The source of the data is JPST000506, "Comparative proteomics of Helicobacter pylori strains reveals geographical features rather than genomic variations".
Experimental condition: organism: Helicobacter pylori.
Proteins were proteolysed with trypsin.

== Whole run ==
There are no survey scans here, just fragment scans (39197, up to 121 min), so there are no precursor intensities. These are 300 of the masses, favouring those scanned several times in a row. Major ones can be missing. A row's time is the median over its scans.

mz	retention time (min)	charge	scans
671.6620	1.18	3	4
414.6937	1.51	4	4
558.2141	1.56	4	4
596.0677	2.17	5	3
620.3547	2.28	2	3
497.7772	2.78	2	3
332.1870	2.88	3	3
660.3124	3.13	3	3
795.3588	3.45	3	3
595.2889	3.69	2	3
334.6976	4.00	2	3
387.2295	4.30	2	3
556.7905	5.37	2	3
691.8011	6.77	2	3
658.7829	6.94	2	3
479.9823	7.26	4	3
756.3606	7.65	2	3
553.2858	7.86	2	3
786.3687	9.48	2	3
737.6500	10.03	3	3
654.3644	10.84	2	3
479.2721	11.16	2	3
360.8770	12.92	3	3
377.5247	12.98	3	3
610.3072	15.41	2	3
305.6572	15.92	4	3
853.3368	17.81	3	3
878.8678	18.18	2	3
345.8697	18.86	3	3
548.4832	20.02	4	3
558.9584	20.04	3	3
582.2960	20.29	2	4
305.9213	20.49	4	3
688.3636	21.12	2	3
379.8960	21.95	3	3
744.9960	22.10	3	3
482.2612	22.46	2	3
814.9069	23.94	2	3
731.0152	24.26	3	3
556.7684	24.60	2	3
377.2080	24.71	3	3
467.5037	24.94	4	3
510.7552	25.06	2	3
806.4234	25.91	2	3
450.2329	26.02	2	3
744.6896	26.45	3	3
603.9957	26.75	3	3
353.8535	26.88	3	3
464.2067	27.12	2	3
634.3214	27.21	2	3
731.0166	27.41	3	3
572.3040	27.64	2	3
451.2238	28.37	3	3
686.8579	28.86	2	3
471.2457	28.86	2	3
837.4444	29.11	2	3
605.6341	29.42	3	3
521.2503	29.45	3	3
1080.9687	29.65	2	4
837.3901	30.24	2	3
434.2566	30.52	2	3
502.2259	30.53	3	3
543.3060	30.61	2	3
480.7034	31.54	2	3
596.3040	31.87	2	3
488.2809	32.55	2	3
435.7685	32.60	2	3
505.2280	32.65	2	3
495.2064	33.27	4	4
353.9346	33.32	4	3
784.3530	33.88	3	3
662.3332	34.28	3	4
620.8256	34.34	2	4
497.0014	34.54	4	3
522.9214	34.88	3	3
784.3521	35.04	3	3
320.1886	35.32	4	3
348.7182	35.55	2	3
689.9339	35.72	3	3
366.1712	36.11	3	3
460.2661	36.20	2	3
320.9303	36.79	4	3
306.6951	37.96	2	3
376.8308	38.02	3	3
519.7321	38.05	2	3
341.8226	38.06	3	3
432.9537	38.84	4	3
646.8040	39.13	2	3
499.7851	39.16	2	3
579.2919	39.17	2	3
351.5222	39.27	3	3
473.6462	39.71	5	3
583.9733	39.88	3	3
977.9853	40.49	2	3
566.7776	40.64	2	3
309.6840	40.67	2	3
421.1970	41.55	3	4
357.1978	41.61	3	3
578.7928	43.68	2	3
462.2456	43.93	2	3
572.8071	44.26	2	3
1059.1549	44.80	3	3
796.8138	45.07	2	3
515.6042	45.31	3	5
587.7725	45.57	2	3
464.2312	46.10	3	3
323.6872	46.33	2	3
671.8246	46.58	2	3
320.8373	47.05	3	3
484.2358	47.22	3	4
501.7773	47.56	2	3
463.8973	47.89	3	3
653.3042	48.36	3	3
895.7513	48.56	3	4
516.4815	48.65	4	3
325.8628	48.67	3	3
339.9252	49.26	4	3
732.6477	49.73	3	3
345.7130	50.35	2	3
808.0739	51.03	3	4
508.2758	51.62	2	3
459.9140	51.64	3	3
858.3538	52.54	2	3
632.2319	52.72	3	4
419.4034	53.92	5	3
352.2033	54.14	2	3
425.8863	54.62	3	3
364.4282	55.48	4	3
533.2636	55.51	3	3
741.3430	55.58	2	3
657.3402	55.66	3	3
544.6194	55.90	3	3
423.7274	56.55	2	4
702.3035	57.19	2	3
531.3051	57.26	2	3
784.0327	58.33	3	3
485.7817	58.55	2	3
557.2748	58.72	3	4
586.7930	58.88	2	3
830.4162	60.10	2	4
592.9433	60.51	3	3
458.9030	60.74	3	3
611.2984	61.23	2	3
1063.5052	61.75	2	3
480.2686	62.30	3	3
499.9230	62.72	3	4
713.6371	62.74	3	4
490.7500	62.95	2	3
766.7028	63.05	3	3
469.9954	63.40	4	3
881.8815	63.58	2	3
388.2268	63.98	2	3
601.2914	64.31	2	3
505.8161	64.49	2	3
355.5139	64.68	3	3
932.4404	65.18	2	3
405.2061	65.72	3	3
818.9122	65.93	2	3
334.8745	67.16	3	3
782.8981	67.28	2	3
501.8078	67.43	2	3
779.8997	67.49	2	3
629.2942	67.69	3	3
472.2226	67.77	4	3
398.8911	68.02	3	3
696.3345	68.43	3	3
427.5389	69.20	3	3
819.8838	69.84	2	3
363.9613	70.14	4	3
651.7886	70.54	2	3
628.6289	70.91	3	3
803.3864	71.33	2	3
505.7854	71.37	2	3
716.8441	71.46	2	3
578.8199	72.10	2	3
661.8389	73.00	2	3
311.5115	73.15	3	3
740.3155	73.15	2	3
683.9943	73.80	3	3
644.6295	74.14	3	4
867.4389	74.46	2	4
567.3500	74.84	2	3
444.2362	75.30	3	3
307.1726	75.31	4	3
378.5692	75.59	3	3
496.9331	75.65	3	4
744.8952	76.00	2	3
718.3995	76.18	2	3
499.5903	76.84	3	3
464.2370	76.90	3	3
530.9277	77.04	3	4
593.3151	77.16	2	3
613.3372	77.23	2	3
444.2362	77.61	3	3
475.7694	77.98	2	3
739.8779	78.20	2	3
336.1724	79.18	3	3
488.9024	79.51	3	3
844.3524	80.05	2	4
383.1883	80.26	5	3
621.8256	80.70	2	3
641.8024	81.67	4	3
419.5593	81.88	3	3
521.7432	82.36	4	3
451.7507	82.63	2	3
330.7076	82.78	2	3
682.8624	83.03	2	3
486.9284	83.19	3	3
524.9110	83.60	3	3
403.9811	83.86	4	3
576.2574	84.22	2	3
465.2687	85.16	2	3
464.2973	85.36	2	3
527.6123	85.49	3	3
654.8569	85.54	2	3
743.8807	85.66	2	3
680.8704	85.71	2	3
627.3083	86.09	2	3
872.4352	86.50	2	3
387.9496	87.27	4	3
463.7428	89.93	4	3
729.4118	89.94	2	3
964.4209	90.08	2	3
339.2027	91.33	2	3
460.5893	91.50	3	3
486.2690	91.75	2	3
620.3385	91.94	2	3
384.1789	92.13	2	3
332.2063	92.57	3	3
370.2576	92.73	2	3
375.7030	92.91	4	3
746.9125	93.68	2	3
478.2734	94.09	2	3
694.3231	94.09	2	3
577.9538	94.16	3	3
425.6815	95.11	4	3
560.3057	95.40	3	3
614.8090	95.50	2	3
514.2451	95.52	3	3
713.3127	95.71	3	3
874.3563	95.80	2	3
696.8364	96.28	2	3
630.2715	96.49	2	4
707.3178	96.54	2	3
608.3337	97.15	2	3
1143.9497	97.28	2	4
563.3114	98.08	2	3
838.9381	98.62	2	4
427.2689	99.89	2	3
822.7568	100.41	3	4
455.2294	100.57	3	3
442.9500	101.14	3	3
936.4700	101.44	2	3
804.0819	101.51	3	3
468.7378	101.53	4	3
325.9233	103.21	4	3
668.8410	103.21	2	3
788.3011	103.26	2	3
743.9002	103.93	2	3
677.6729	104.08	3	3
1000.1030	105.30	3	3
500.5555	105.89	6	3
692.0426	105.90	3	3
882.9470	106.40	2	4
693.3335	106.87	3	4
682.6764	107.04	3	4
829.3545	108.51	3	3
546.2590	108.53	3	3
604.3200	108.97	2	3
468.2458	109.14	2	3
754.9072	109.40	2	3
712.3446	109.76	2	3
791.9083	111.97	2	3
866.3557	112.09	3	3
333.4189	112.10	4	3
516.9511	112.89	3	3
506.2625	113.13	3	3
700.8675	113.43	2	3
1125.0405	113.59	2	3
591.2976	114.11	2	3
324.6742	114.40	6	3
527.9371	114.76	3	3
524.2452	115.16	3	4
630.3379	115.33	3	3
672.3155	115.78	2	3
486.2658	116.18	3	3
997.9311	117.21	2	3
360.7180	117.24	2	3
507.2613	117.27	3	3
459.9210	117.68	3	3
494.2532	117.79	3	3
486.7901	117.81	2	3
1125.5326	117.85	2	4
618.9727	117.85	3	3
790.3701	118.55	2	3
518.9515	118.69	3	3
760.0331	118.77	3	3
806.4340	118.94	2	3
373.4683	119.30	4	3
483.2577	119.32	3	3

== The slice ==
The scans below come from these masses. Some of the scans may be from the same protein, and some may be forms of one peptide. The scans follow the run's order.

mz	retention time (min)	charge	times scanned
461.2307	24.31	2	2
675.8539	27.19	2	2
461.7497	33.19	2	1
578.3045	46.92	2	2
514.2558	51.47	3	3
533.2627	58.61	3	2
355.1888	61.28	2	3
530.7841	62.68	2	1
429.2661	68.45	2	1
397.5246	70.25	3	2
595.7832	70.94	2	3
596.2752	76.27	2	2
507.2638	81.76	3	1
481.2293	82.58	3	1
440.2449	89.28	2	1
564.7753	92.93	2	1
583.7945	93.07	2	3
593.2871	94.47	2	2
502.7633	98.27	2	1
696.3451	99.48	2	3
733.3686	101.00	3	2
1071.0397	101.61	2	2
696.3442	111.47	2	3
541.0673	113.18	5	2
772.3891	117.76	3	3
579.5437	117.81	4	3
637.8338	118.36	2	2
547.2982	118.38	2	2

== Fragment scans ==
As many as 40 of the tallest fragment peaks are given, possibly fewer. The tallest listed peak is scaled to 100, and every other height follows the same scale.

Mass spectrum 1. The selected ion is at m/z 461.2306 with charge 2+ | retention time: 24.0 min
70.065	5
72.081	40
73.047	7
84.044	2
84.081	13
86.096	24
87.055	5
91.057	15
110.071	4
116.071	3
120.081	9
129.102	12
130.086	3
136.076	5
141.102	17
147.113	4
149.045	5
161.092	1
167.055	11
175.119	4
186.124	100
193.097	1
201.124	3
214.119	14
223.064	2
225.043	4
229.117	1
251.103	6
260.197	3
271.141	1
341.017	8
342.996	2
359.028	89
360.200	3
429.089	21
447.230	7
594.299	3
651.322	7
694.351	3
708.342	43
Best candidate: GVGNFSGAGR - good; or GGVNFSGAGR - speculative
From: a variant or close relative of Cag pathogenicity island protein (cagA, Q9RF16)
Marked peaks (best match): y1 at 175.12, y4 at 360.20, y5 at 447.23, y6 at 594.30, y7 at 708.34, b3 at 214.12, a2 at 129.10, a3 at 186.12, int VGN at 271.14, imm. V at 72.08, imm. N at 87.06, imm. F at 120.08

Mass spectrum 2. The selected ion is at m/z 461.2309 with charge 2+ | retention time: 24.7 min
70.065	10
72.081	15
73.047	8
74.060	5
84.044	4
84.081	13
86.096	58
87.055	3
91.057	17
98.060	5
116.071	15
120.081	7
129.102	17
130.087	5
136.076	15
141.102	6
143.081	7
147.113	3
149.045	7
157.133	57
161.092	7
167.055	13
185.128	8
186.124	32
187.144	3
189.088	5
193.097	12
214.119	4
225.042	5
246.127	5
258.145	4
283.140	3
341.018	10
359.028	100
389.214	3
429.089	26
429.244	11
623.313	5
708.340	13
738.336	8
Best candidate: GVGNFSGAGR - tentative
From: a variant or close relative of Cag pathogenicity island protein (cagA, Q9RF16), if the peptide is right
Marked peaks: y7 at 708.34, b3 at 214.12, a2 at 129.10, a3 at 186.12, imm. V at 72.08, imm. N at 87.06, imm. F at 120.08

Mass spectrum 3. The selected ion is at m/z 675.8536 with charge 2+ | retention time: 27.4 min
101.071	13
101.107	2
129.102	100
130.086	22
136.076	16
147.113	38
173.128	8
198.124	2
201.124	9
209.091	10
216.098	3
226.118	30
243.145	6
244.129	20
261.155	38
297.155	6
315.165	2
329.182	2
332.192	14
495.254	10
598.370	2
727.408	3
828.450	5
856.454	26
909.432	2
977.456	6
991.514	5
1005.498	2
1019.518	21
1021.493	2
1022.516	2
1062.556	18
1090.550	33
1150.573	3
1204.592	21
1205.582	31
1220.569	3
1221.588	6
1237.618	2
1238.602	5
Best candidate: ISQLREEYANK - fair; or LSQLREEYANK - speculative
From: Cag pathogenicity island protein (cagA, Q9RF16)
Marked peaks (best match): y1 at 147.11, y2 at 261.16, y3 at 332.19, y4 at 495.25, y7 at 909.43, y8 at 1022.52, y9 at 1150.57, y10 at 1237.62, b2 at 201.12, b3 at 329.18, b5 at 598.37, b6 at 727.41, b7 at 856.45, b8 at 1019.52, b9 at 1090.55, b10 at 1204.59, y1-H2O at 129.10, y1-NH3 at 130.09, y2-H2O at 243.15, y2-NH3 at 244.13, y3-NH3 at 315.17, y8-NH3 at 1005.50, y10-NH3 at 1220.57, a2 at 173.13, a7 at 828.45, a8 at 991.51, a9 at 1062.56, int SQ at 216.10, imm. Q at 101.07, imm. K at 101.11, imm. Y at 136.08

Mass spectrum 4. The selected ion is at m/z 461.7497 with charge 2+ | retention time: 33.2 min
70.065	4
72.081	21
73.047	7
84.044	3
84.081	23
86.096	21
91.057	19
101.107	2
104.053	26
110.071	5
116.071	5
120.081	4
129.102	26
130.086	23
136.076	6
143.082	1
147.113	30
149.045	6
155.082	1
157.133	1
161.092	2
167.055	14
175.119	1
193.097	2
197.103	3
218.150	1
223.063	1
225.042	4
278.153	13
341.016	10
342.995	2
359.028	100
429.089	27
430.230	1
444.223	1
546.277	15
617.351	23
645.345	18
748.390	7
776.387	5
Best candidate: GRGFAGVMK - good
From: Large ribosomal subunit protein uL3 (rplC, P56031)
Marked peaks: y1 at 147.11, y2 at 278.15, b6 at 546.28, b7 at 645.35, b8 at 776.39, y1-H2O at 129.10, y1-NH3 at 130.09, b2-NH3 at 197.10, a7 at 617.35, a8 at 748.39, imm. V at 72.08, imm. K-NH3 at 84.08, imm. K at 101.11, imm. M at 104.05, imm. F at 120.08

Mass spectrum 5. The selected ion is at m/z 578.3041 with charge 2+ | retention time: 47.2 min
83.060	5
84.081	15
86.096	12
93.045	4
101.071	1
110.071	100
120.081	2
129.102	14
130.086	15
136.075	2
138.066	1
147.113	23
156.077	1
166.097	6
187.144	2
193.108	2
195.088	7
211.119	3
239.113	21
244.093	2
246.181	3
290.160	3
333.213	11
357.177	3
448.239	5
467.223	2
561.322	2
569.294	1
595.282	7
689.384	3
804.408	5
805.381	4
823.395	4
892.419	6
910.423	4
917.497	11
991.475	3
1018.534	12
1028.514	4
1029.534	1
Best candidate: HDKVDDLSKV - speculative; or HDKVDDISKV - speculative
From: a variant or close relative of Cag pathogenicity island protein (cagA, Q9RF16), if the peptide is right
Marked peaks (best match): y2 at 246.18, y3 at 333.21, y5 at 561.32, y9 at 1018.53, b5 at 595.28, b7 at 823.40, b8 at 910.42, b7-H2O at 805.38, b8-H2O at 892.42, precursor-H2O++ at 569.29, imm. K-NH3 at 84.08, imm. L/I at 86.10, imm. H at 110.07

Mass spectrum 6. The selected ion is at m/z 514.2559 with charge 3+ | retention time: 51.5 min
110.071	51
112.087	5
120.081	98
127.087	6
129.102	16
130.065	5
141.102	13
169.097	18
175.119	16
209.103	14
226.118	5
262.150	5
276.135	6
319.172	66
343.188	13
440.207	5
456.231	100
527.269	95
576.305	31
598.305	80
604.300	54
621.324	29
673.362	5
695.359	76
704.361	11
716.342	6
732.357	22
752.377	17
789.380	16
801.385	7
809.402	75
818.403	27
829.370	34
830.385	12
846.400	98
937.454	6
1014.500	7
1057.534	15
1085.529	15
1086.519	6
Best candidate: RWNFQGGPAAHGSR - firm
From: Large ribosomal subunit protein uL3 (rplC, P56031)
Marked peaks: y1 at 175.12, y2 at 262.15, y3 at 319.17, y4 at 456.23, y5 at 527.27, y6 at 598.31, y7 at 695.36, y8 at 752.38, y9 at 809.40, y10 at 937.45, b2 at 343.19, b4 at 604.30, b5 at 732.36, b6 at 789.38, b7 at 846.40, b9 at 1014.50, b10 at 1085.53, b3-NH3 at 440.21, b7-NH3 at 829.37, a4 at 576.31, a5 at 704.36, a7 at 818.40, a10 at 1057.53, int PA-CO at 141.10, int PA at 169.10, int AH at 209.10, int GPA at 226.12, int FQ at 276.14, imm. H at 110.07, imm. R-NH3 at 112.09, imm. F at 120.08

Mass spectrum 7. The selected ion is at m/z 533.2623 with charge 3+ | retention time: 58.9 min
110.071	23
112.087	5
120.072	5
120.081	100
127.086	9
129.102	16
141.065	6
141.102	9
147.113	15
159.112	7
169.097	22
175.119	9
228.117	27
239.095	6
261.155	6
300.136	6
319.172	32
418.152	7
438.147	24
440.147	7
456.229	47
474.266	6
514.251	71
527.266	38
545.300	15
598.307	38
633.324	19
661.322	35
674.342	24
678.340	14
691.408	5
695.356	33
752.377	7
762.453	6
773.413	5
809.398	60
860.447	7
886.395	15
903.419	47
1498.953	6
Against scan 6, the neutral mass is about 57.02 Da heavier. The peaks in common include scan 6's y1, y3, y4, y5, y6, y7, y8 and y9. Shifted by that mass: that scan's b4 to 661.32, b7 to 903.42.
Best candidate: [+57.0215]-RWNFQGGPAAHGSR - fair
From: Large ribosomal subunit protein uL3 (rplC, P56031), if the peptide is right
Marked peaks: y1 at 175.12, y3 at 319.17, y4 at 456.23, y5 at 527.27, y6 at 598.31, y7 at 695.36, y8 at 752.38, y9 at 809.40, b3 at 514.25, b4 at 661.32, b7 at 903.42, b7-NH3 at 886.40, a4 at 633.32, int PA-CO at 141.10, int PA at 169.10, imm. H at 110.07, imm. R-NH3 at 112.09, imm. F at 120.08

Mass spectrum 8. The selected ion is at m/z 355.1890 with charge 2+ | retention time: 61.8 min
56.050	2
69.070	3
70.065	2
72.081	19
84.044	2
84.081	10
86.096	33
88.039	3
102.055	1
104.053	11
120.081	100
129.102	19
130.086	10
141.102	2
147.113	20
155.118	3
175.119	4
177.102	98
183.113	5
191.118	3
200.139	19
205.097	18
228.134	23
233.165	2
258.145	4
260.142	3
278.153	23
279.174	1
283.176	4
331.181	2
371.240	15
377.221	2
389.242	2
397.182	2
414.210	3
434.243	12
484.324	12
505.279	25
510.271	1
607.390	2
Best candidate: GFAGVMK - firm
From: Large ribosomal subunit protein uL3 (rplC, P56031)
Marked peaks: y1 at 147.11, y2 at 278.15, y3 at 377.22, y4 at 434.24, y5 at 505.28, b2 at 205.10, y1-H2O at 129.10, y1-NH3 at 130.09, y2-H2O at 260.14, b5-H2O at 414.21, a2 at 177.10, int AGV at 228.13, imm. V at 72.08, imm. K-NH3 at 84.08, imm. M at 104.05, imm. F at 120.08

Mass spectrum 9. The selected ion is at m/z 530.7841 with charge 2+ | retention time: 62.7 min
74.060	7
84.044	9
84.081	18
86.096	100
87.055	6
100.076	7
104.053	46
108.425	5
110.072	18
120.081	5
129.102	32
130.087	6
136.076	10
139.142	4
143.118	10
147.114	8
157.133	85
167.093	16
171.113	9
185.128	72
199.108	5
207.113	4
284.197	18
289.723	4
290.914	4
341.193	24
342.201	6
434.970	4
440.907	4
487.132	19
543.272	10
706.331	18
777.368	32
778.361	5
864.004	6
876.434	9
Best candidate: ALVAYAMH[+57.0215]K - fair
From: Large ribosomal subunit protein uL3 (rplC, P56031), if the peptide is right
Marked peaks: y1 at 147.11, y2 at 341.19, y4 at 543.27, y5 at 706.33, y6 at 777.37, y7 at 876.43, b2 at 185.13, b3 at 284.20, y1-H2O at 129.10, y1-NH3 at 130.09, a2 at 157.13, int VA-CO at 143.12, int VA at 171.11, imm. K-NH3 at 84.08, imm. L/I at 86.10, imm. M at 104.05, imm. H at 110.07, imm. Y at 136.08

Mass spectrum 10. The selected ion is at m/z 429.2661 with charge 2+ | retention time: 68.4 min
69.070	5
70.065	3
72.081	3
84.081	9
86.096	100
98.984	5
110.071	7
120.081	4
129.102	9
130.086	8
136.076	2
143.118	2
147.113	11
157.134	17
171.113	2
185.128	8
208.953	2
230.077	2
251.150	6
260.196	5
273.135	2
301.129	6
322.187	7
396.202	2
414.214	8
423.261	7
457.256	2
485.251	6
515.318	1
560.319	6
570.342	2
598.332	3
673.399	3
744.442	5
Best candidate: IALHYIK - firm
From: Aspartate-semialdehyde dehydrogenase (asd, Q9ZK28)
Marked peaks: y1 at 147.11, y2 at 260.20, y3 at 423.26, y4 at 560.32, y5 at 673.40, y6 at 744.44, b2 at 185.13, b5 at 598.33, y1-H2O at 129.10, y1-NH3 at 130.09, a2 at 157.13, a5 at 570.34, int LH at 251.15, int HY-CO at 273.14, int HY at 301.13, int ALH at 322.19, int LHY at 414.21, int ALHY at 485.25, imm. K-NH3 at 84.08, imm. L/I at 86.10, imm. H at 110.07, imm. Y at 136.08

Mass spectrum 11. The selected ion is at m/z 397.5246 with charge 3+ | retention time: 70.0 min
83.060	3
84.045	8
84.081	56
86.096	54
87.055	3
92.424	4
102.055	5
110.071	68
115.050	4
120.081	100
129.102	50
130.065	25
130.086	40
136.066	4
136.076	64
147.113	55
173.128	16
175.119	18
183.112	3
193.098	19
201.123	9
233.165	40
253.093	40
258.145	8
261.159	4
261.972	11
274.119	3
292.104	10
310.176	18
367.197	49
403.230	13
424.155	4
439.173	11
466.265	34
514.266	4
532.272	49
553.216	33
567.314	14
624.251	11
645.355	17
Best candidate: HDWNATVGYK - firm
From: Cag pathogenicity island protein (cagA, Q9RF16)
Marked peaks: y1 at 147.11, y2 at 310.18, y3 at 367.20, y4 at 466.27, y5 at 567.31, b2 at 253.09, b3 at 439.17, b4 at 553.22, b5 at 624.25, y1-H2O at 129.10, y1-NH3 at 130.09, int TV-CO at 173.13, int TV-H2O at 183.11, int TV at 201.12, int TVG at 258.15, imm. K-NH3 at 84.08, imm. N at 87.06, imm. H at 110.07, imm. Y at 136.08

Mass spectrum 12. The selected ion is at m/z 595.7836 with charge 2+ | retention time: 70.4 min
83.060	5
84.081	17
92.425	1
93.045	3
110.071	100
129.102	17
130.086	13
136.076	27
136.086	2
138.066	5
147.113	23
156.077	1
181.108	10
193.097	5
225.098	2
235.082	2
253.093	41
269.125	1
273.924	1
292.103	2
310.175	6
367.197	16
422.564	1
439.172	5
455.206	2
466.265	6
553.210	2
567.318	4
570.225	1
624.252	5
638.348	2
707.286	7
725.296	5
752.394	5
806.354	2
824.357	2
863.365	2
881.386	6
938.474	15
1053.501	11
Same neutral mass as scan 11, at another charge and at about the same time. Recurring here: scan 11's b3, b4, b5, y1, y2, y3, y4 and y5.
Best candidate: HDWNATVGYK - firm
From: Cag pathogenicity island protein (cagA, Q9RF16)
Marked peaks: y1 at 147.11, y2 at 310.18, y3 at 367.20, y4 at 466.27, y5 at 567.32, y6 at 638.35, y7 at 752.39, y8 at 938.47, y9 at 1053.50, b2 at 253.09, b3 at 439.17, b4 at 553.21, b5 at 624.25, b6 at 725.30, b8 at 881.39, y1-H2O at 129.10, y1-NH3 at 130.09, b2-H2O at 235.08, b6-H2O at 707.29, b7-H2O at 806.35, a2 at 225.10, imm. K-NH3 at 84.08, imm. H at 110.07, imm. Y at 136.08

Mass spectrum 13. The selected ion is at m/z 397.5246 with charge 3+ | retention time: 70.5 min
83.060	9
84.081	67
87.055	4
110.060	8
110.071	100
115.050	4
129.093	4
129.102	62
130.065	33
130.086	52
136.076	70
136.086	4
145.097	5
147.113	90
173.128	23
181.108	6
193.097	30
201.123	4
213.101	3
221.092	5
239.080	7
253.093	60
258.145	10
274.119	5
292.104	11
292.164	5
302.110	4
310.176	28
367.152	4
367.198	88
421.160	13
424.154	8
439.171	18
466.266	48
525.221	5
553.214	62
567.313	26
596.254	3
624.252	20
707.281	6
The same precursor as scan 11. The peaks in common include scan 11's b3, b4, b5, y1, y2, y3, y4 and y5.
Best candidate: HDWNATVGYK - firm
From: Cag pathogenicity island protein (cagA, Q9RF16)
Marked peaks: y1 at 147.11, y2 at 310.18, y3 at 367.20, y4 at 466.27, y5 at 567.31, b2 at 253.09, b3 at 439.17, b4 at 553.21, b5 at 624.25, y1-H2O at 129.10, y1-NH3 at 130.09, y2-H2O at 292.16, b3-H2O at 421.16, a4 at 525.22, a5 at 596.25, int TV-CO at 173.13, int GY-CO at 193.10, int TV at 201.12, int GY at 221.09, int TVG at 258.15, imm. K-NH3 at 84.08, imm. N at 87.06, imm. H at 110.07, imm. Y at 136.08

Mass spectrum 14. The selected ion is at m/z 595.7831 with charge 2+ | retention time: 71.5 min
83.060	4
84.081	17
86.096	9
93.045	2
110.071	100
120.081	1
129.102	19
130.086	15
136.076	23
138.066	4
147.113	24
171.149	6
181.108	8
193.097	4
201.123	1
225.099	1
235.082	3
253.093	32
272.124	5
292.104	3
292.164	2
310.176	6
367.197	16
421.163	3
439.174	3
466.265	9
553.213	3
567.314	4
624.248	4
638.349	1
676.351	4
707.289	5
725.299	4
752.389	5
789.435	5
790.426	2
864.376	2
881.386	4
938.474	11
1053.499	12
Same neutral mass as scan 11, at another charge. Shared peaks include that scan's b3, b4, b5, y1, y2, y3, y4 and y5.
Best candidate: HDWNATVGYK - firm
From: Cag pathogenicity island protein (cagA, Q9RF16)
Marked peaks: y1 at 147.11, y2 at 310.18, y3 at 367.20, y4 at 466.27, y5 at 567.31, y6 at 638.35, y7 at 752.39, y8 at 938.47, y9 at 1053.50, b2 at 253.09, b3 at 439.17, b4 at 553.21, b5 at 624.25, b6 at 725.30, b8 at 881.39, y1-H2O at 129.10, y1-NH3 at 130.09, y2-H2O at 292.16, b2-H2O at 235.08, b3-H2O at 421.16, b6-H2O at 707.29, a2 at 225.10, int TV at 201.12, imm. K-NH3 at 84.08, imm. H at 110.07, imm. Y at 136.08

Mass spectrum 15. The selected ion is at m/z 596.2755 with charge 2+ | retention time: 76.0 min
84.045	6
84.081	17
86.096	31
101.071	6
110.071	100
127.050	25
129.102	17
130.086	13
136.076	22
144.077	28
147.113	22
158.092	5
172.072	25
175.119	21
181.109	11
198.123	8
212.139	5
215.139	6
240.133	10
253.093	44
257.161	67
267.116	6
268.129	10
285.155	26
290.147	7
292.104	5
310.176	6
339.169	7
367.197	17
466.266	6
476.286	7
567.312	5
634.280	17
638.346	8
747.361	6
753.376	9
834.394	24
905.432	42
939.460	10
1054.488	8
Against scan 12, the neutral mass is about 0.98 Da heavier. The peaks in common include that scan's b2, y1, y2, y3, y4, y5 and y6. Moved by the same mass: scan 12's y7 to 753.38, y8 to 939.46, y9 to 1054.49.
Best candidate: HDWN[+0.9840]ATVGYK - firm
From: Cag pathogenicity island protein (cagA, Q9RF16)
Marked peaks: y1 at 147.11, y2 at 310.18, y3 at 367.20, y4 at 466.27, y5 at 567.31, y6 at 638.35, y7 at 753.38, y8 at 939.46, y9 at 1054.49, b2 at 253.09, y1-H2O at 129.10, y1-NH3 at 130.09, imm. K-NH3 at 84.08, imm. H at 110.07, imm. Y at 136.08

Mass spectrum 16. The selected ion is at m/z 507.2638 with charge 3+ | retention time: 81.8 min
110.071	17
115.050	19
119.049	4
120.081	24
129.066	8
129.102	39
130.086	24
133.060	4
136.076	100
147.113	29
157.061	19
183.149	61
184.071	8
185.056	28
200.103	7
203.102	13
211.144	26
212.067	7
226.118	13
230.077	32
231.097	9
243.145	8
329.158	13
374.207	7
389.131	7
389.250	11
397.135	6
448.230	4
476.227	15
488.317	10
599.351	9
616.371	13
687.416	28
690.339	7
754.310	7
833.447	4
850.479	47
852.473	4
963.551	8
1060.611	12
Best candidate: NSEEPIYAQVNKK - firm
From: a variant or close relative of Cag pathogenicity island protein (cagA, Q9RF16)
Marked peaks: y1 at 147.11, y3 at 389.25, y4 at 488.32, y5 at 616.37, y6 at 687.42, y7 at 850.48, y8 at 963.55, y9 at 1060.61, y1-H2O at 129.10, y1-NH3 at 130.09, y5-NH3 at 599.35, y7-NH3 at 833.45, b2-H2O at 184.07, b2-NH3 at 185.06, int PI-CO at 183.15, int AQ at 200.10, int PI at 211.14, int NK at 243.15, int PIY at 374.21, imm. Y at 136.08

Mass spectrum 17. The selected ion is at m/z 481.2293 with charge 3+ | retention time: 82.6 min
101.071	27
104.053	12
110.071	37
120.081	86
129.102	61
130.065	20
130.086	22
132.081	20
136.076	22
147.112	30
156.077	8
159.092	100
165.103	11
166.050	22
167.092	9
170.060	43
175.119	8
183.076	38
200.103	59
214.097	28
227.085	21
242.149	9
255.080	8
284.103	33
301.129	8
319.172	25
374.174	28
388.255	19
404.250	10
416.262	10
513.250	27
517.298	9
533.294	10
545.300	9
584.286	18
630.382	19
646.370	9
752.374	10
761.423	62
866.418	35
Best candidate: WNFQGGPAAH[+57.0215]GSR - fair
From: Large ribosomal subunit protein uL3 (rplC, P56031), if the peptide is right
Marked peaks: y1 at 175.12, y3 at 319.17, y4 at 513.25, y5 at 584.29, y7 at 752.37, y9 at 866.42, b2 at 301.13, b2-NH3 at 284.10, imm. Q at 101.07, imm. H at 110.07, imm. F at 120.08, imm. W at 159.09

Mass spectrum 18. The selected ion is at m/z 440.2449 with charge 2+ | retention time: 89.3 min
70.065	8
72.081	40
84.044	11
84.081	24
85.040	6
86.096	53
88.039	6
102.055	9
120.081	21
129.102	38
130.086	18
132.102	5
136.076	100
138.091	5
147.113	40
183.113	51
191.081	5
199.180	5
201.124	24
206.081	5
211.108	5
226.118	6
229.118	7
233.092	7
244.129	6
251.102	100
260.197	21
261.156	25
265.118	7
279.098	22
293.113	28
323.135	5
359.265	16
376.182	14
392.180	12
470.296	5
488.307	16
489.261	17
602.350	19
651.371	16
Best candidate: EVYEVLK - firm
From: Aspartate-semialdehyde dehydrogenase (asd, Q9ZK28)
Marked peaks: y1 at 147.11, y2 at 260.20, y3 at 359.27, y4 at 488.31, y5 at 651.37, b2 at 229.12, b3 at 392.18, y1-H2O at 129.10, y1-NH3 at 130.09, y4-H2O at 470.30, b2-H2O at 211.11, a1 at 102.06, a2 at 201.12, int YE-CO at 265.12, int YE at 293.11, imm. V at 72.08, imm. E-H2O at 84.04, imm. K-NH3 at 84.08, imm. L/I at 86.10, imm. Y at 136.08

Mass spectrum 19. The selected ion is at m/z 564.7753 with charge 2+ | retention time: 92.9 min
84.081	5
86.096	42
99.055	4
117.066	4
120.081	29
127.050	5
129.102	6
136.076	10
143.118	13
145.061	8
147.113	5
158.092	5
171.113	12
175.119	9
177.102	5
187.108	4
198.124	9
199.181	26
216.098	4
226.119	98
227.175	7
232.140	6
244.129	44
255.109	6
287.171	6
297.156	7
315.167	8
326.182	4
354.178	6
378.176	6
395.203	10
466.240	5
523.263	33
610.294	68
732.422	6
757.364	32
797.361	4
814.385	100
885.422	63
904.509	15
Best candidate: GSVAGFSGAYGR - firm
From: Large ribosomal subunit protein uL3 (rplC, P56031)
Marked peaks: y1 at 175.12, y2 at 232.14, y3 at 395.20, y4 at 466.24, y5 at 523.26, y6 at 610.29, y7 at 757.36, y8 at 814.39, y9 at 885.42, b2 at 145.06, b3 at 244.13, b4 at 315.17, y1-NH3 at 158.09, y3-NH3 at 378.18, y8-NH3 at 797.36, b2-H2O at 127.05, b3-H2O at 226.12, b4-H2O at 297.16, b5-H2O at 354.18, a2 at 117.07, a4 at 287.17, int VA-CO at 143.12, int VA at 171.11, int SV at 187.11, int SGA at 216.10, imm. F at 120.08, imm. Y at 136.08

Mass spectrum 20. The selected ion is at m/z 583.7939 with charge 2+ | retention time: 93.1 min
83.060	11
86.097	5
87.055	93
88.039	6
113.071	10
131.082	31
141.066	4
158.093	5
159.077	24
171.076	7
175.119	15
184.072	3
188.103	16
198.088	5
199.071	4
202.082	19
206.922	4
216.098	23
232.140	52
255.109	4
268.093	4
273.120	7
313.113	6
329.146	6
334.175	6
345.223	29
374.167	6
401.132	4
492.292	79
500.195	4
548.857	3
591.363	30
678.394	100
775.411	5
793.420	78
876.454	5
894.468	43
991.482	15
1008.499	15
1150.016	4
Best candidate: ASNTDSVFIGR - firm
From: a variant or close relative of Aspartate-semialdehyde dehydrogenase (asd, Q9ZK28)
Marked peaks: y1 at 175.12, y2 at 232.14, y3 at 345.22, y4 at 492.29, y5 at 591.36, y6 at 678.39, y7 at 793.42, y8 at 894.47, b2 at 159.08, b3 at 273.12, b4 at 374.17, y1-NH3 at 158.09, y7-H2O at 775.41, y8-H2O at 876.45, y9-NH3 at 991.48, b2-H2O at 141.07, b3-H2O at 255.11, a2 at 131.08, int SN-H2O at 184.07, int NT-CO at 188.10, int NT-H2O at 198.09, int SN at 202.08, int NT at 216.10, int SVF at 334.18, imm. L/I at 86.10, imm. N at 87.06, imm. D at 88.04

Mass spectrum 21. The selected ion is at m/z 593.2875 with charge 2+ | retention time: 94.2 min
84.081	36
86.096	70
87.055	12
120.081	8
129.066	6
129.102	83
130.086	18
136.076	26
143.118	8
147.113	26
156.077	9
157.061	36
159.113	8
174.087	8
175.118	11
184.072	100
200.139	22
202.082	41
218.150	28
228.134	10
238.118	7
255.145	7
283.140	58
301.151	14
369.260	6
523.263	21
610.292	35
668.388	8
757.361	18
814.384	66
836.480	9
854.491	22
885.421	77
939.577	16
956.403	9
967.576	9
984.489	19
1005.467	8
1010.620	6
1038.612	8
Against scan 19, the neutral mass is about 57.02 Da heavier. Shared peaks include scan 19's y1, y5, y6, y7, y8 and y9. Moved by the same mass: scan 19's b2 to 202.08, b3 to 301.15.
Best candidate: [+57.0215]-GSVAGFSGAYGR - fair
From: Large ribosomal subunit protein uL3 (rplC, P56031), if the peptide is right
Marked peaks: y1 at 175.12, y5 at 523.26, y6 at 610.29, y7 at 757.36, y8 at 814.38, y9 at 885.42, y10 at 984.49, b2 at 202.08, b3 at 301.15, b2-H2O at 184.07, b3-H2O at 283.14, a1 at 87.06, a2 at 174.09, int AG at 129.07, int VAG at 228.13, imm. F at 120.08, imm. Y at 136.08

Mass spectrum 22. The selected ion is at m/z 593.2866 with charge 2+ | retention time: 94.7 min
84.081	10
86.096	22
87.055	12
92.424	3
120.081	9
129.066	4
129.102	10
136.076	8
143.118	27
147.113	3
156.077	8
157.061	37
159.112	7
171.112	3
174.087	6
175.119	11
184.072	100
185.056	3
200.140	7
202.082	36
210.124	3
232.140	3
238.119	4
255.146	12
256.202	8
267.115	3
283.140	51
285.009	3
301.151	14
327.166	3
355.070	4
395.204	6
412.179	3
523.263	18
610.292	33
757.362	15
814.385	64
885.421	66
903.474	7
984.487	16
Against scan 19, this peptide measures about 57.02 Da heavier. Shared peaks include that scan's y1, y2, y3, y5, y6, y7, y8 and y9. Moved by the same mass: that scan's b2 to 202.08, b3 to 301.15.
Best candidate: [+57.0215]-GSVAGFSGAYGR - fair
From: Large ribosomal subunit protein uL3 (rplC, P56031), if the peptide is right
Marked peaks: y1 at 175.12, y2 at 232.14, y3 at 395.20, y5 at 523.26, y6 at 610.29, y7 at 757.36, y8 at 814.39, y9 at 885.42, y10 at 984.49, b2 at 202.08, b3 at 301.15, b2-H2O at 184.07, b3-H2O at 283.14, a1 at 87.06, a2 at 174.09, int AG at 129.07, int VA-CO at 143.12, int VA at 171.11, imm. F at 120.08, imm. Y at 136.08

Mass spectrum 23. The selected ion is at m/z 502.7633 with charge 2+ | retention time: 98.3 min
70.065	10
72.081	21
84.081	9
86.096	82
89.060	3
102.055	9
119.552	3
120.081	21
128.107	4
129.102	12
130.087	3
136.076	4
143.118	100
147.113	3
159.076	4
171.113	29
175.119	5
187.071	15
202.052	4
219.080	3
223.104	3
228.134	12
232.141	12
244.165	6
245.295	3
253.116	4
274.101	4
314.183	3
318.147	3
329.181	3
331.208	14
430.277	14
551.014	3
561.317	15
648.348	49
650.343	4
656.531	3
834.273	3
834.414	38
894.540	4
Best candidate: GLGESMVVGR - firm
From: Aminodeoxychorismate/anthranilate synthase component II (B0X64_03995, A0A2A6WNI2)
Marked peaks: y1 at 175.12, y2 at 232.14, y3 at 331.21, y4 at 430.28, y5 at 561.32, y6 at 648.35, y8 at 834.41, b2 at 171.11, b3 at 228.13, y3-NH3 at 314.18, a2 at 143.12, int GE-CO at 159.08, int GE at 187.07, int SM at 219.08, int GES at 274.10, int SMV at 318.15, imm. V at 72.08, imm. L/I at 86.10, imm. E at 102.06

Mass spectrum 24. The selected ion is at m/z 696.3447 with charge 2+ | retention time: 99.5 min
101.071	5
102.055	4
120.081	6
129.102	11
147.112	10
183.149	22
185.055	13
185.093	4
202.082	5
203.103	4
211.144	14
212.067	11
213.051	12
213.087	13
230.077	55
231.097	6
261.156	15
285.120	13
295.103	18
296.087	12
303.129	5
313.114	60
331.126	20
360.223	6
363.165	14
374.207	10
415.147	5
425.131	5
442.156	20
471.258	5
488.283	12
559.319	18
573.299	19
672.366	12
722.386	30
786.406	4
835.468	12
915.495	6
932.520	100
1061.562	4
Relative to scan 16, this peptide measures about 128.09 Da lighter. Shared peaks include scan 16's y1. Moved by the same mass: scan 16's y3 to 261.16 (y2 here), y4 to 360.22 (y3 here), y5 to 488.28 (y4 here), y6 to 559.32 (y5 here), y7 to 722.39 (y6 here).
Best candidate: NSEEPIYAQVNK - firm
From: a variant or close relative of Cag pathogenicity island protein (cagA, Q9RF16)
Marked peaks: y1 at 147.11, y2 at 261.16, y3 at 360.22, y4 at 488.28, y5 at 559.32, y6 at 722.39, y7 at 835.47, y8 at 932.52, y9 at 1061.56, b2 at 202.08, b3 at 331.13, y1-H2O at 129.10, y4-NH3 at 471.26, y8-NH3 at 915.50, b2-NH3 at 185.06, b3-H2O at 313.11, b4-H2O at 442.16, a3 at 303.13, int PI-CO at 183.15, int PI at 211.14, int YAQ at 363.17, int PIY at 374.21, int PIYAQ at 573.30, int PIYAQV at 672.37, imm. Q at 101.07, imm. E at 102.06

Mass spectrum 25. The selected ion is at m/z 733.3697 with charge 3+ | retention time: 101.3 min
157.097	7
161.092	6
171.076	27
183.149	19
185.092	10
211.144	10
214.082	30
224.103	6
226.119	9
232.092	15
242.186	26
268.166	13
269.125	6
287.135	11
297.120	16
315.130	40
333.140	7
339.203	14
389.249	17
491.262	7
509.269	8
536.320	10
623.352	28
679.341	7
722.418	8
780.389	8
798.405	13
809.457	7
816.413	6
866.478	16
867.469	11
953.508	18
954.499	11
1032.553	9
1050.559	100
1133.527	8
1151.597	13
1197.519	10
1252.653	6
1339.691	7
Best candidate: SGSTPLGASTSTTPSGSVSFGK[+57.0215]K - fair; or SGSTPLGASTSTTPSGSVSFGKK[+57.0215] - speculative
From: Pyruvate ferredoxin oxidoreductase (DD776_06115, A0A0L0Q4W7), if the peptide is right
Marked peaks (best match): y3 at 389.25, y4 at 536.32, y5 at 623.35, y6 at 722.42, y7 at 809.46, y8 at 866.48, y9 at 953.51, y10 at 1050.56, y11 at 1151.60, y12 at 1252.65, y13 at 1339.69, b3 at 232.09, b4 at 333.14, y10-H2O at 1032.55, b3-H2O at 214.08, b4-H2O at 315.13, int PS-CO at 157.10, int PL-CO at 183.15, int PS at 185.09, int PL at 211.14, int PLG at 268.17, int PLGA at 339.20

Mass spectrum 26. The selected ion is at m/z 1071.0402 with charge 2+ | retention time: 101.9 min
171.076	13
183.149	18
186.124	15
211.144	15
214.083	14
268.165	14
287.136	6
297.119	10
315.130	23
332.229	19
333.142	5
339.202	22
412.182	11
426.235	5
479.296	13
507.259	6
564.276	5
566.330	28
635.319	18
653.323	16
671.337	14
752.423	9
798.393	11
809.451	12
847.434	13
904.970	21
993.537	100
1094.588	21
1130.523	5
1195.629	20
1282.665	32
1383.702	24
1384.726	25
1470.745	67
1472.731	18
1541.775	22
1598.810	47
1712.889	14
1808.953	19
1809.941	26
Best candidate: SGSTPLGASTSTTPSGSVSFGKK - firm
From: Pyruvate ferredoxin oxidoreductase (DD776_06115, A0A0L0Q4W7)
Marked peaks: y3 at 332.23, y4 at 479.30, y5 at 566.33, y7 at 752.42, y8 at 809.45, y10 at 993.54, y11 at 1094.59, y12 at 1195.63, y13 at 1282.67, y14 at 1383.70, y15 at 1470.75, y16 at 1541.78, y17 at 1598.81, y19 at 1808.95, y19++ at 904.97, b4 at 333.14, b8 at 671.34, y18-H2O++ at 847.43, b3-H2O at 214.08, b4-H2O at 315.13, b5-H2O at 412.18, b8-H2O at 653.32, b13-H2O at 1130.52, int PL-CO at 183.15, int GK at 186.12, int PL at 211.14, int PLG at 268.17, int PLGA at 339.20, int PLGAS at 426.24, y19 iso1 at 1809.94

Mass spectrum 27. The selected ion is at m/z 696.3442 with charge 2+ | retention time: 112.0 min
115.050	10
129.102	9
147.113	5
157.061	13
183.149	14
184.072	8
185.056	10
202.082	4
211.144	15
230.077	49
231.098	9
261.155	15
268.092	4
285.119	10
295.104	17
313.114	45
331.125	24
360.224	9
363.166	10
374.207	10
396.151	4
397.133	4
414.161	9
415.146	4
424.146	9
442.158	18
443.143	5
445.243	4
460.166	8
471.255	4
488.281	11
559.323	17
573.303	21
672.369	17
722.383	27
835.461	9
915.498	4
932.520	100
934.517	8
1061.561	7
Same precursor as scan 24, but 13 min later. Recurring here: scan 24's y2, y3, y4, y5, y6, y7, y8 and y9.
Best candidate: NSEEPIYAQVNK - firm
From: a variant or close relative of Cag pathogenicity island protein (cagA, Q9RF16)
Marked peaks: y1 at 147.11, y2 at 261.16, y3 at 360.22, y4 at 488.28, y5 at 559.32, y6 at 722.38, y7 at 835.46, y8 at 932.52, y9 at 1061.56, b2 at 202.08, b3 at 331.13, b4 at 460.17, y1-H2O at 129.10, y4-NH3 at 471.26, y8-NH3 at 915.50, b2-H2O at 184.07, b2-NH3 at 185.06, b3-H2O at 313.11, b4-H2O at 442.16, b4-NH3 at 443.14, int PI-CO at 183.15, int PI at 211.14, int YAQ at 363.17, int PIY at 374.21, int PIYA at 445.24, int PIYAQ at 573.30, int PIYAQV at 672.37

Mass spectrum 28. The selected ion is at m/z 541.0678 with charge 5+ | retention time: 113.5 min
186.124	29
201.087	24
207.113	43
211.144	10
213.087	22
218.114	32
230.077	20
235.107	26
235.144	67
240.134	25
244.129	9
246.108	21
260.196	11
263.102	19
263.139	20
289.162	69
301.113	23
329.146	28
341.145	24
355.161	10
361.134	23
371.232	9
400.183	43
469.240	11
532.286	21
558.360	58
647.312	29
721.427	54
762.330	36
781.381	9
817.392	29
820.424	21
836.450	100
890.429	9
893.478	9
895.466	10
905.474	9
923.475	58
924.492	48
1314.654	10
Best candidate: VDNAVASFDPDQKPIVDKDDKDNR - good
From: Cag pathogenicity island protein (cagA, Q9RF16) (or a close relative)
Marked peaks: y2 at 289.16, y4 at 532.29, y5 at 647.31, y6 at 762.33, y7 at 890.43, y11 at 1314.65, b3 at 329.15, b4 at 400.18, int DNA at 301.11, int PDQ at 341.15, int PDQK at 469.24

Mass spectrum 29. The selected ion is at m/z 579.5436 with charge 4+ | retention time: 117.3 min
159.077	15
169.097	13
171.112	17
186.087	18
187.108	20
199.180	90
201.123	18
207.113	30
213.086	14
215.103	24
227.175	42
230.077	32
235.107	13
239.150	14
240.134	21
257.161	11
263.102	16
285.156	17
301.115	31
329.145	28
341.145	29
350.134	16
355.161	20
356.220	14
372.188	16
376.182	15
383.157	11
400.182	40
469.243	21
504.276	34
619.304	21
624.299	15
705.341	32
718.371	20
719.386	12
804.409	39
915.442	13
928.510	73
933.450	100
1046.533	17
Best candidate: VDNAVASFDPDQKPIVDKNDK - good
From: Cag pathogenicity island protein (cagA, Q9RF16)
Marked peaks: y3 at 376.18, y4 at 504.28, y5 at 619.30, y6 at 718.37, y8 at 928.51, b2 at 215.10, b3 at 329.15, b4 at 400.18, b4-NH3 at 383.16, a2 at 187.11, a4 at 372.19, int NAV at 285.16, int DNA at 301.12, int PDQ at 341.15, int SFD at 350.13, int PDQK at 469.24

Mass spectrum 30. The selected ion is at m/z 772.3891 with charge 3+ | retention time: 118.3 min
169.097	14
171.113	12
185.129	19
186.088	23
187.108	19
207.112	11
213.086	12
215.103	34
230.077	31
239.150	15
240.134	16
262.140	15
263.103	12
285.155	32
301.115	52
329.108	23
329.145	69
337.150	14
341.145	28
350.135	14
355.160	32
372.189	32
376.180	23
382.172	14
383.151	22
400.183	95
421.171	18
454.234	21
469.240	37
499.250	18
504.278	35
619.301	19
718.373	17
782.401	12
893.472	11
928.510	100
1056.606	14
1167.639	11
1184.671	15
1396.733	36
Same neutral mass as scan 29, at another charge. The peaks in common include that scan's b2, b3, b4, y3, y4, y5, y6 and y8.
Best candidate: VDNAVASFDPDQKPIVDKNDK - firm
From: Cag pathogenicity island protein (cagA, Q9RF16)
Marked peaks: y2 at 262.14, y3 at 376.18, y4 at 504.28, y5 at 619.30, y6 at 718.37, y8 at 928.51, y9 at 1056.61, y10 at 1184.67, y12 at 1396.73, b2 at 215.10, b3 at 329.15, b4 at 400.18, b5 at 499.25, y10-NH3 at 1167.64, b4-H2O at 382.17, a2 at 187.11, a4 at 372.19, int AV at 171.11, int NA at 186.09, int DP at 213.09, int DN at 230.08, int FD at 263.10, int NAV at 285.16, int DNA at 301.12, int PDQ at 341.15, int SFD at 350.14, int ASFD at 421.17, int PDQK at 469.24

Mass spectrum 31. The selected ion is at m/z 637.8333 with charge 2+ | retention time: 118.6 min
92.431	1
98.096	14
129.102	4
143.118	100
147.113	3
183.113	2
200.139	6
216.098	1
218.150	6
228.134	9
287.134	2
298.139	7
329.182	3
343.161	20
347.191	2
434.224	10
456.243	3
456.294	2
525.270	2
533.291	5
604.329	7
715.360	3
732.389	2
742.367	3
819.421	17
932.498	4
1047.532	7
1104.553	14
Best candidate: IDNLSQAVSEAK - fair; or INDLSQAVSEAK - speculative
From: a variant or close relative of Cag pathogenicity island protein (cagA, Q9RF16), if the peptide is right
Marked peaks (best match): y1 at 147.11, y2 at 218.15, y3 at 347.19, y4 at 434.22, y5 at 533.29, y6 at 604.33, y7 at 732.39, y8 at 819.42, y9 at 932.50, b3 at 343.16, b4 at 456.24, b7 at 742.37, y1-H2O at 129.10, y2-H2O at 200.14, y3-H2O at 329.18, y7-NH3 at 715.36, b5-H2O at 525.27, int SQA at 287.13

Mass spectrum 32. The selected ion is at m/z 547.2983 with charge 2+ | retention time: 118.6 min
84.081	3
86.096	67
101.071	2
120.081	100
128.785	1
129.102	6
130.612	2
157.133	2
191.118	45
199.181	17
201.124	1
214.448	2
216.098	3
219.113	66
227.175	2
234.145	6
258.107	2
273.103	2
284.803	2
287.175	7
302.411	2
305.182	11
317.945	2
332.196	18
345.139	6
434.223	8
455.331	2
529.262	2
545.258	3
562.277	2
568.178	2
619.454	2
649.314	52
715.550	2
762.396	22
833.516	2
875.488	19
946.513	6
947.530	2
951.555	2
Best candidate: FALINTEASK - firm
From: a variant or close relative of Cag pathogenicity island protein (cagA, Q9RF16)
Marked peaks: y2 at 234.15, y3 at 305.18, y4 at 434.22, y6 at 649.31, y7 at 762.40, y8 at 875.49, y9 at 946.51, b2 at 219.11, b3 at 332.20, y1-H2O at 129.10, y3-H2O at 287.18, a2 at 191.12, int LI-CO at 199.18, int NT at 216.10, int LI at 227.18, int NTE at 345.14, imm. K-NH3 at 84.08, imm. L/I at 86.10, imm. F at 120.08

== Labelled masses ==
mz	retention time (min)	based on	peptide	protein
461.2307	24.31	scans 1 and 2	GVGNFSGAGR	a variant or close relative of cagA
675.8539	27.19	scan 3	ISQLREEYANK (I or L uncertain)	cagA
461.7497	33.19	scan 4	GRGFAGVMK	rplC
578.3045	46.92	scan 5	HDKVDDLSKV (only a guess)	a variant or close relative of cagA, if the peptide is right
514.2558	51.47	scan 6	RWNFQGGPAAHGSR	rplC
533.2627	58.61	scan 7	[+57.0215]-RWNFQGGPAAHGSR (uncertain)	rplC, if the peptide is right
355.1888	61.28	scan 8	GFAGVMK	rplC
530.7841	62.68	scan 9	ALVAYAMH[+57.0215]K (uncertain)	rplC, if the peptide is right
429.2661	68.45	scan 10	IALHYIK	asd
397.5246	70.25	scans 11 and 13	HDWNATVGYK	cagA
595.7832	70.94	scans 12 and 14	HDWNATVGYK	cagA
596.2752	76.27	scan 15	HDWN[+0.9840]ATVGYK	cagA
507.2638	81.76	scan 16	NSEEPIYAQVNKK	a variant or close relative of cagA
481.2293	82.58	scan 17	WNFQGGPAAH[+57.0215]GSR (uncertain)	rplC, if the peptide is right
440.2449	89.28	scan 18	EVYEVLK	asd
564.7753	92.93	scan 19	GSVAGFSGAYGR	rplC
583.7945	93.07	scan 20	ASNTDSVFIGR	a variant or close relative of asd
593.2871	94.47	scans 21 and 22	[+57.0215]-GSVAGFSGAYGR (uncertain)	rplC, if the peptide is right
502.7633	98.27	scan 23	GLGESMVVGR	Aminodeoxychorismate/anthranilate synthase component II (A0A2A6WNI2)
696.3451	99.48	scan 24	NSEEPIYAQVNK	a variant or close relative of cagA
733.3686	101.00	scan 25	SGSTPLGASTSTTPSGSVSFGK[+57.0215]K (uncertain)	Pyruvate ferredoxin oxidoreductase (A0A0L0Q4W7), if the peptide is right
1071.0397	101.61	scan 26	SGSTPLGASTSTTPSGSVSFGKK	Pyruvate ferredoxin oxidoreductase (A0A0L0Q4W7)
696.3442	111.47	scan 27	NSEEPIYAQVNK	a variant or close relative of cagA
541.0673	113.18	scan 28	VDNAVASFDPDQKPIVDKDDKDNR	cagA (or a close relative)
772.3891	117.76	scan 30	VDNAVASFDPDQKPIVDKNDK	cagA
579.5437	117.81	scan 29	VDNAVASFDPDQKPIVDKNDK	cagA
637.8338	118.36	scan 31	IDNLSQAVSEAK (uncertain)	a variant or close relative of cagA, if the peptide is right
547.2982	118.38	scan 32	FALINTEASK	a variant or close relative of cagA

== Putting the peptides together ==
- Scans 1, 3, 11, 12, 13, 14, 15, 16, 24, 27, 28, 29, 30 and 32: 8 peptides of Cag pathogenicity island protein (cagA, Q9RF16) or of its close relatives. Scans 2, 5 and 31 may belong here too.
- Scans 4, 6, 8 and 19: 4 peptides of Large ribosomal subunit protein uL3 (rplC, P56031). These scans cover residues 102-124 and 176-187 of its 191 residues. Scans 7, 9, 17, 21 and 22 may belong here too.
- Scans 10, 18 and 20: 3 peptides of Aspartate-semialdehyde dehydrogenase (asd, Q9ZK28) or of its close relatives.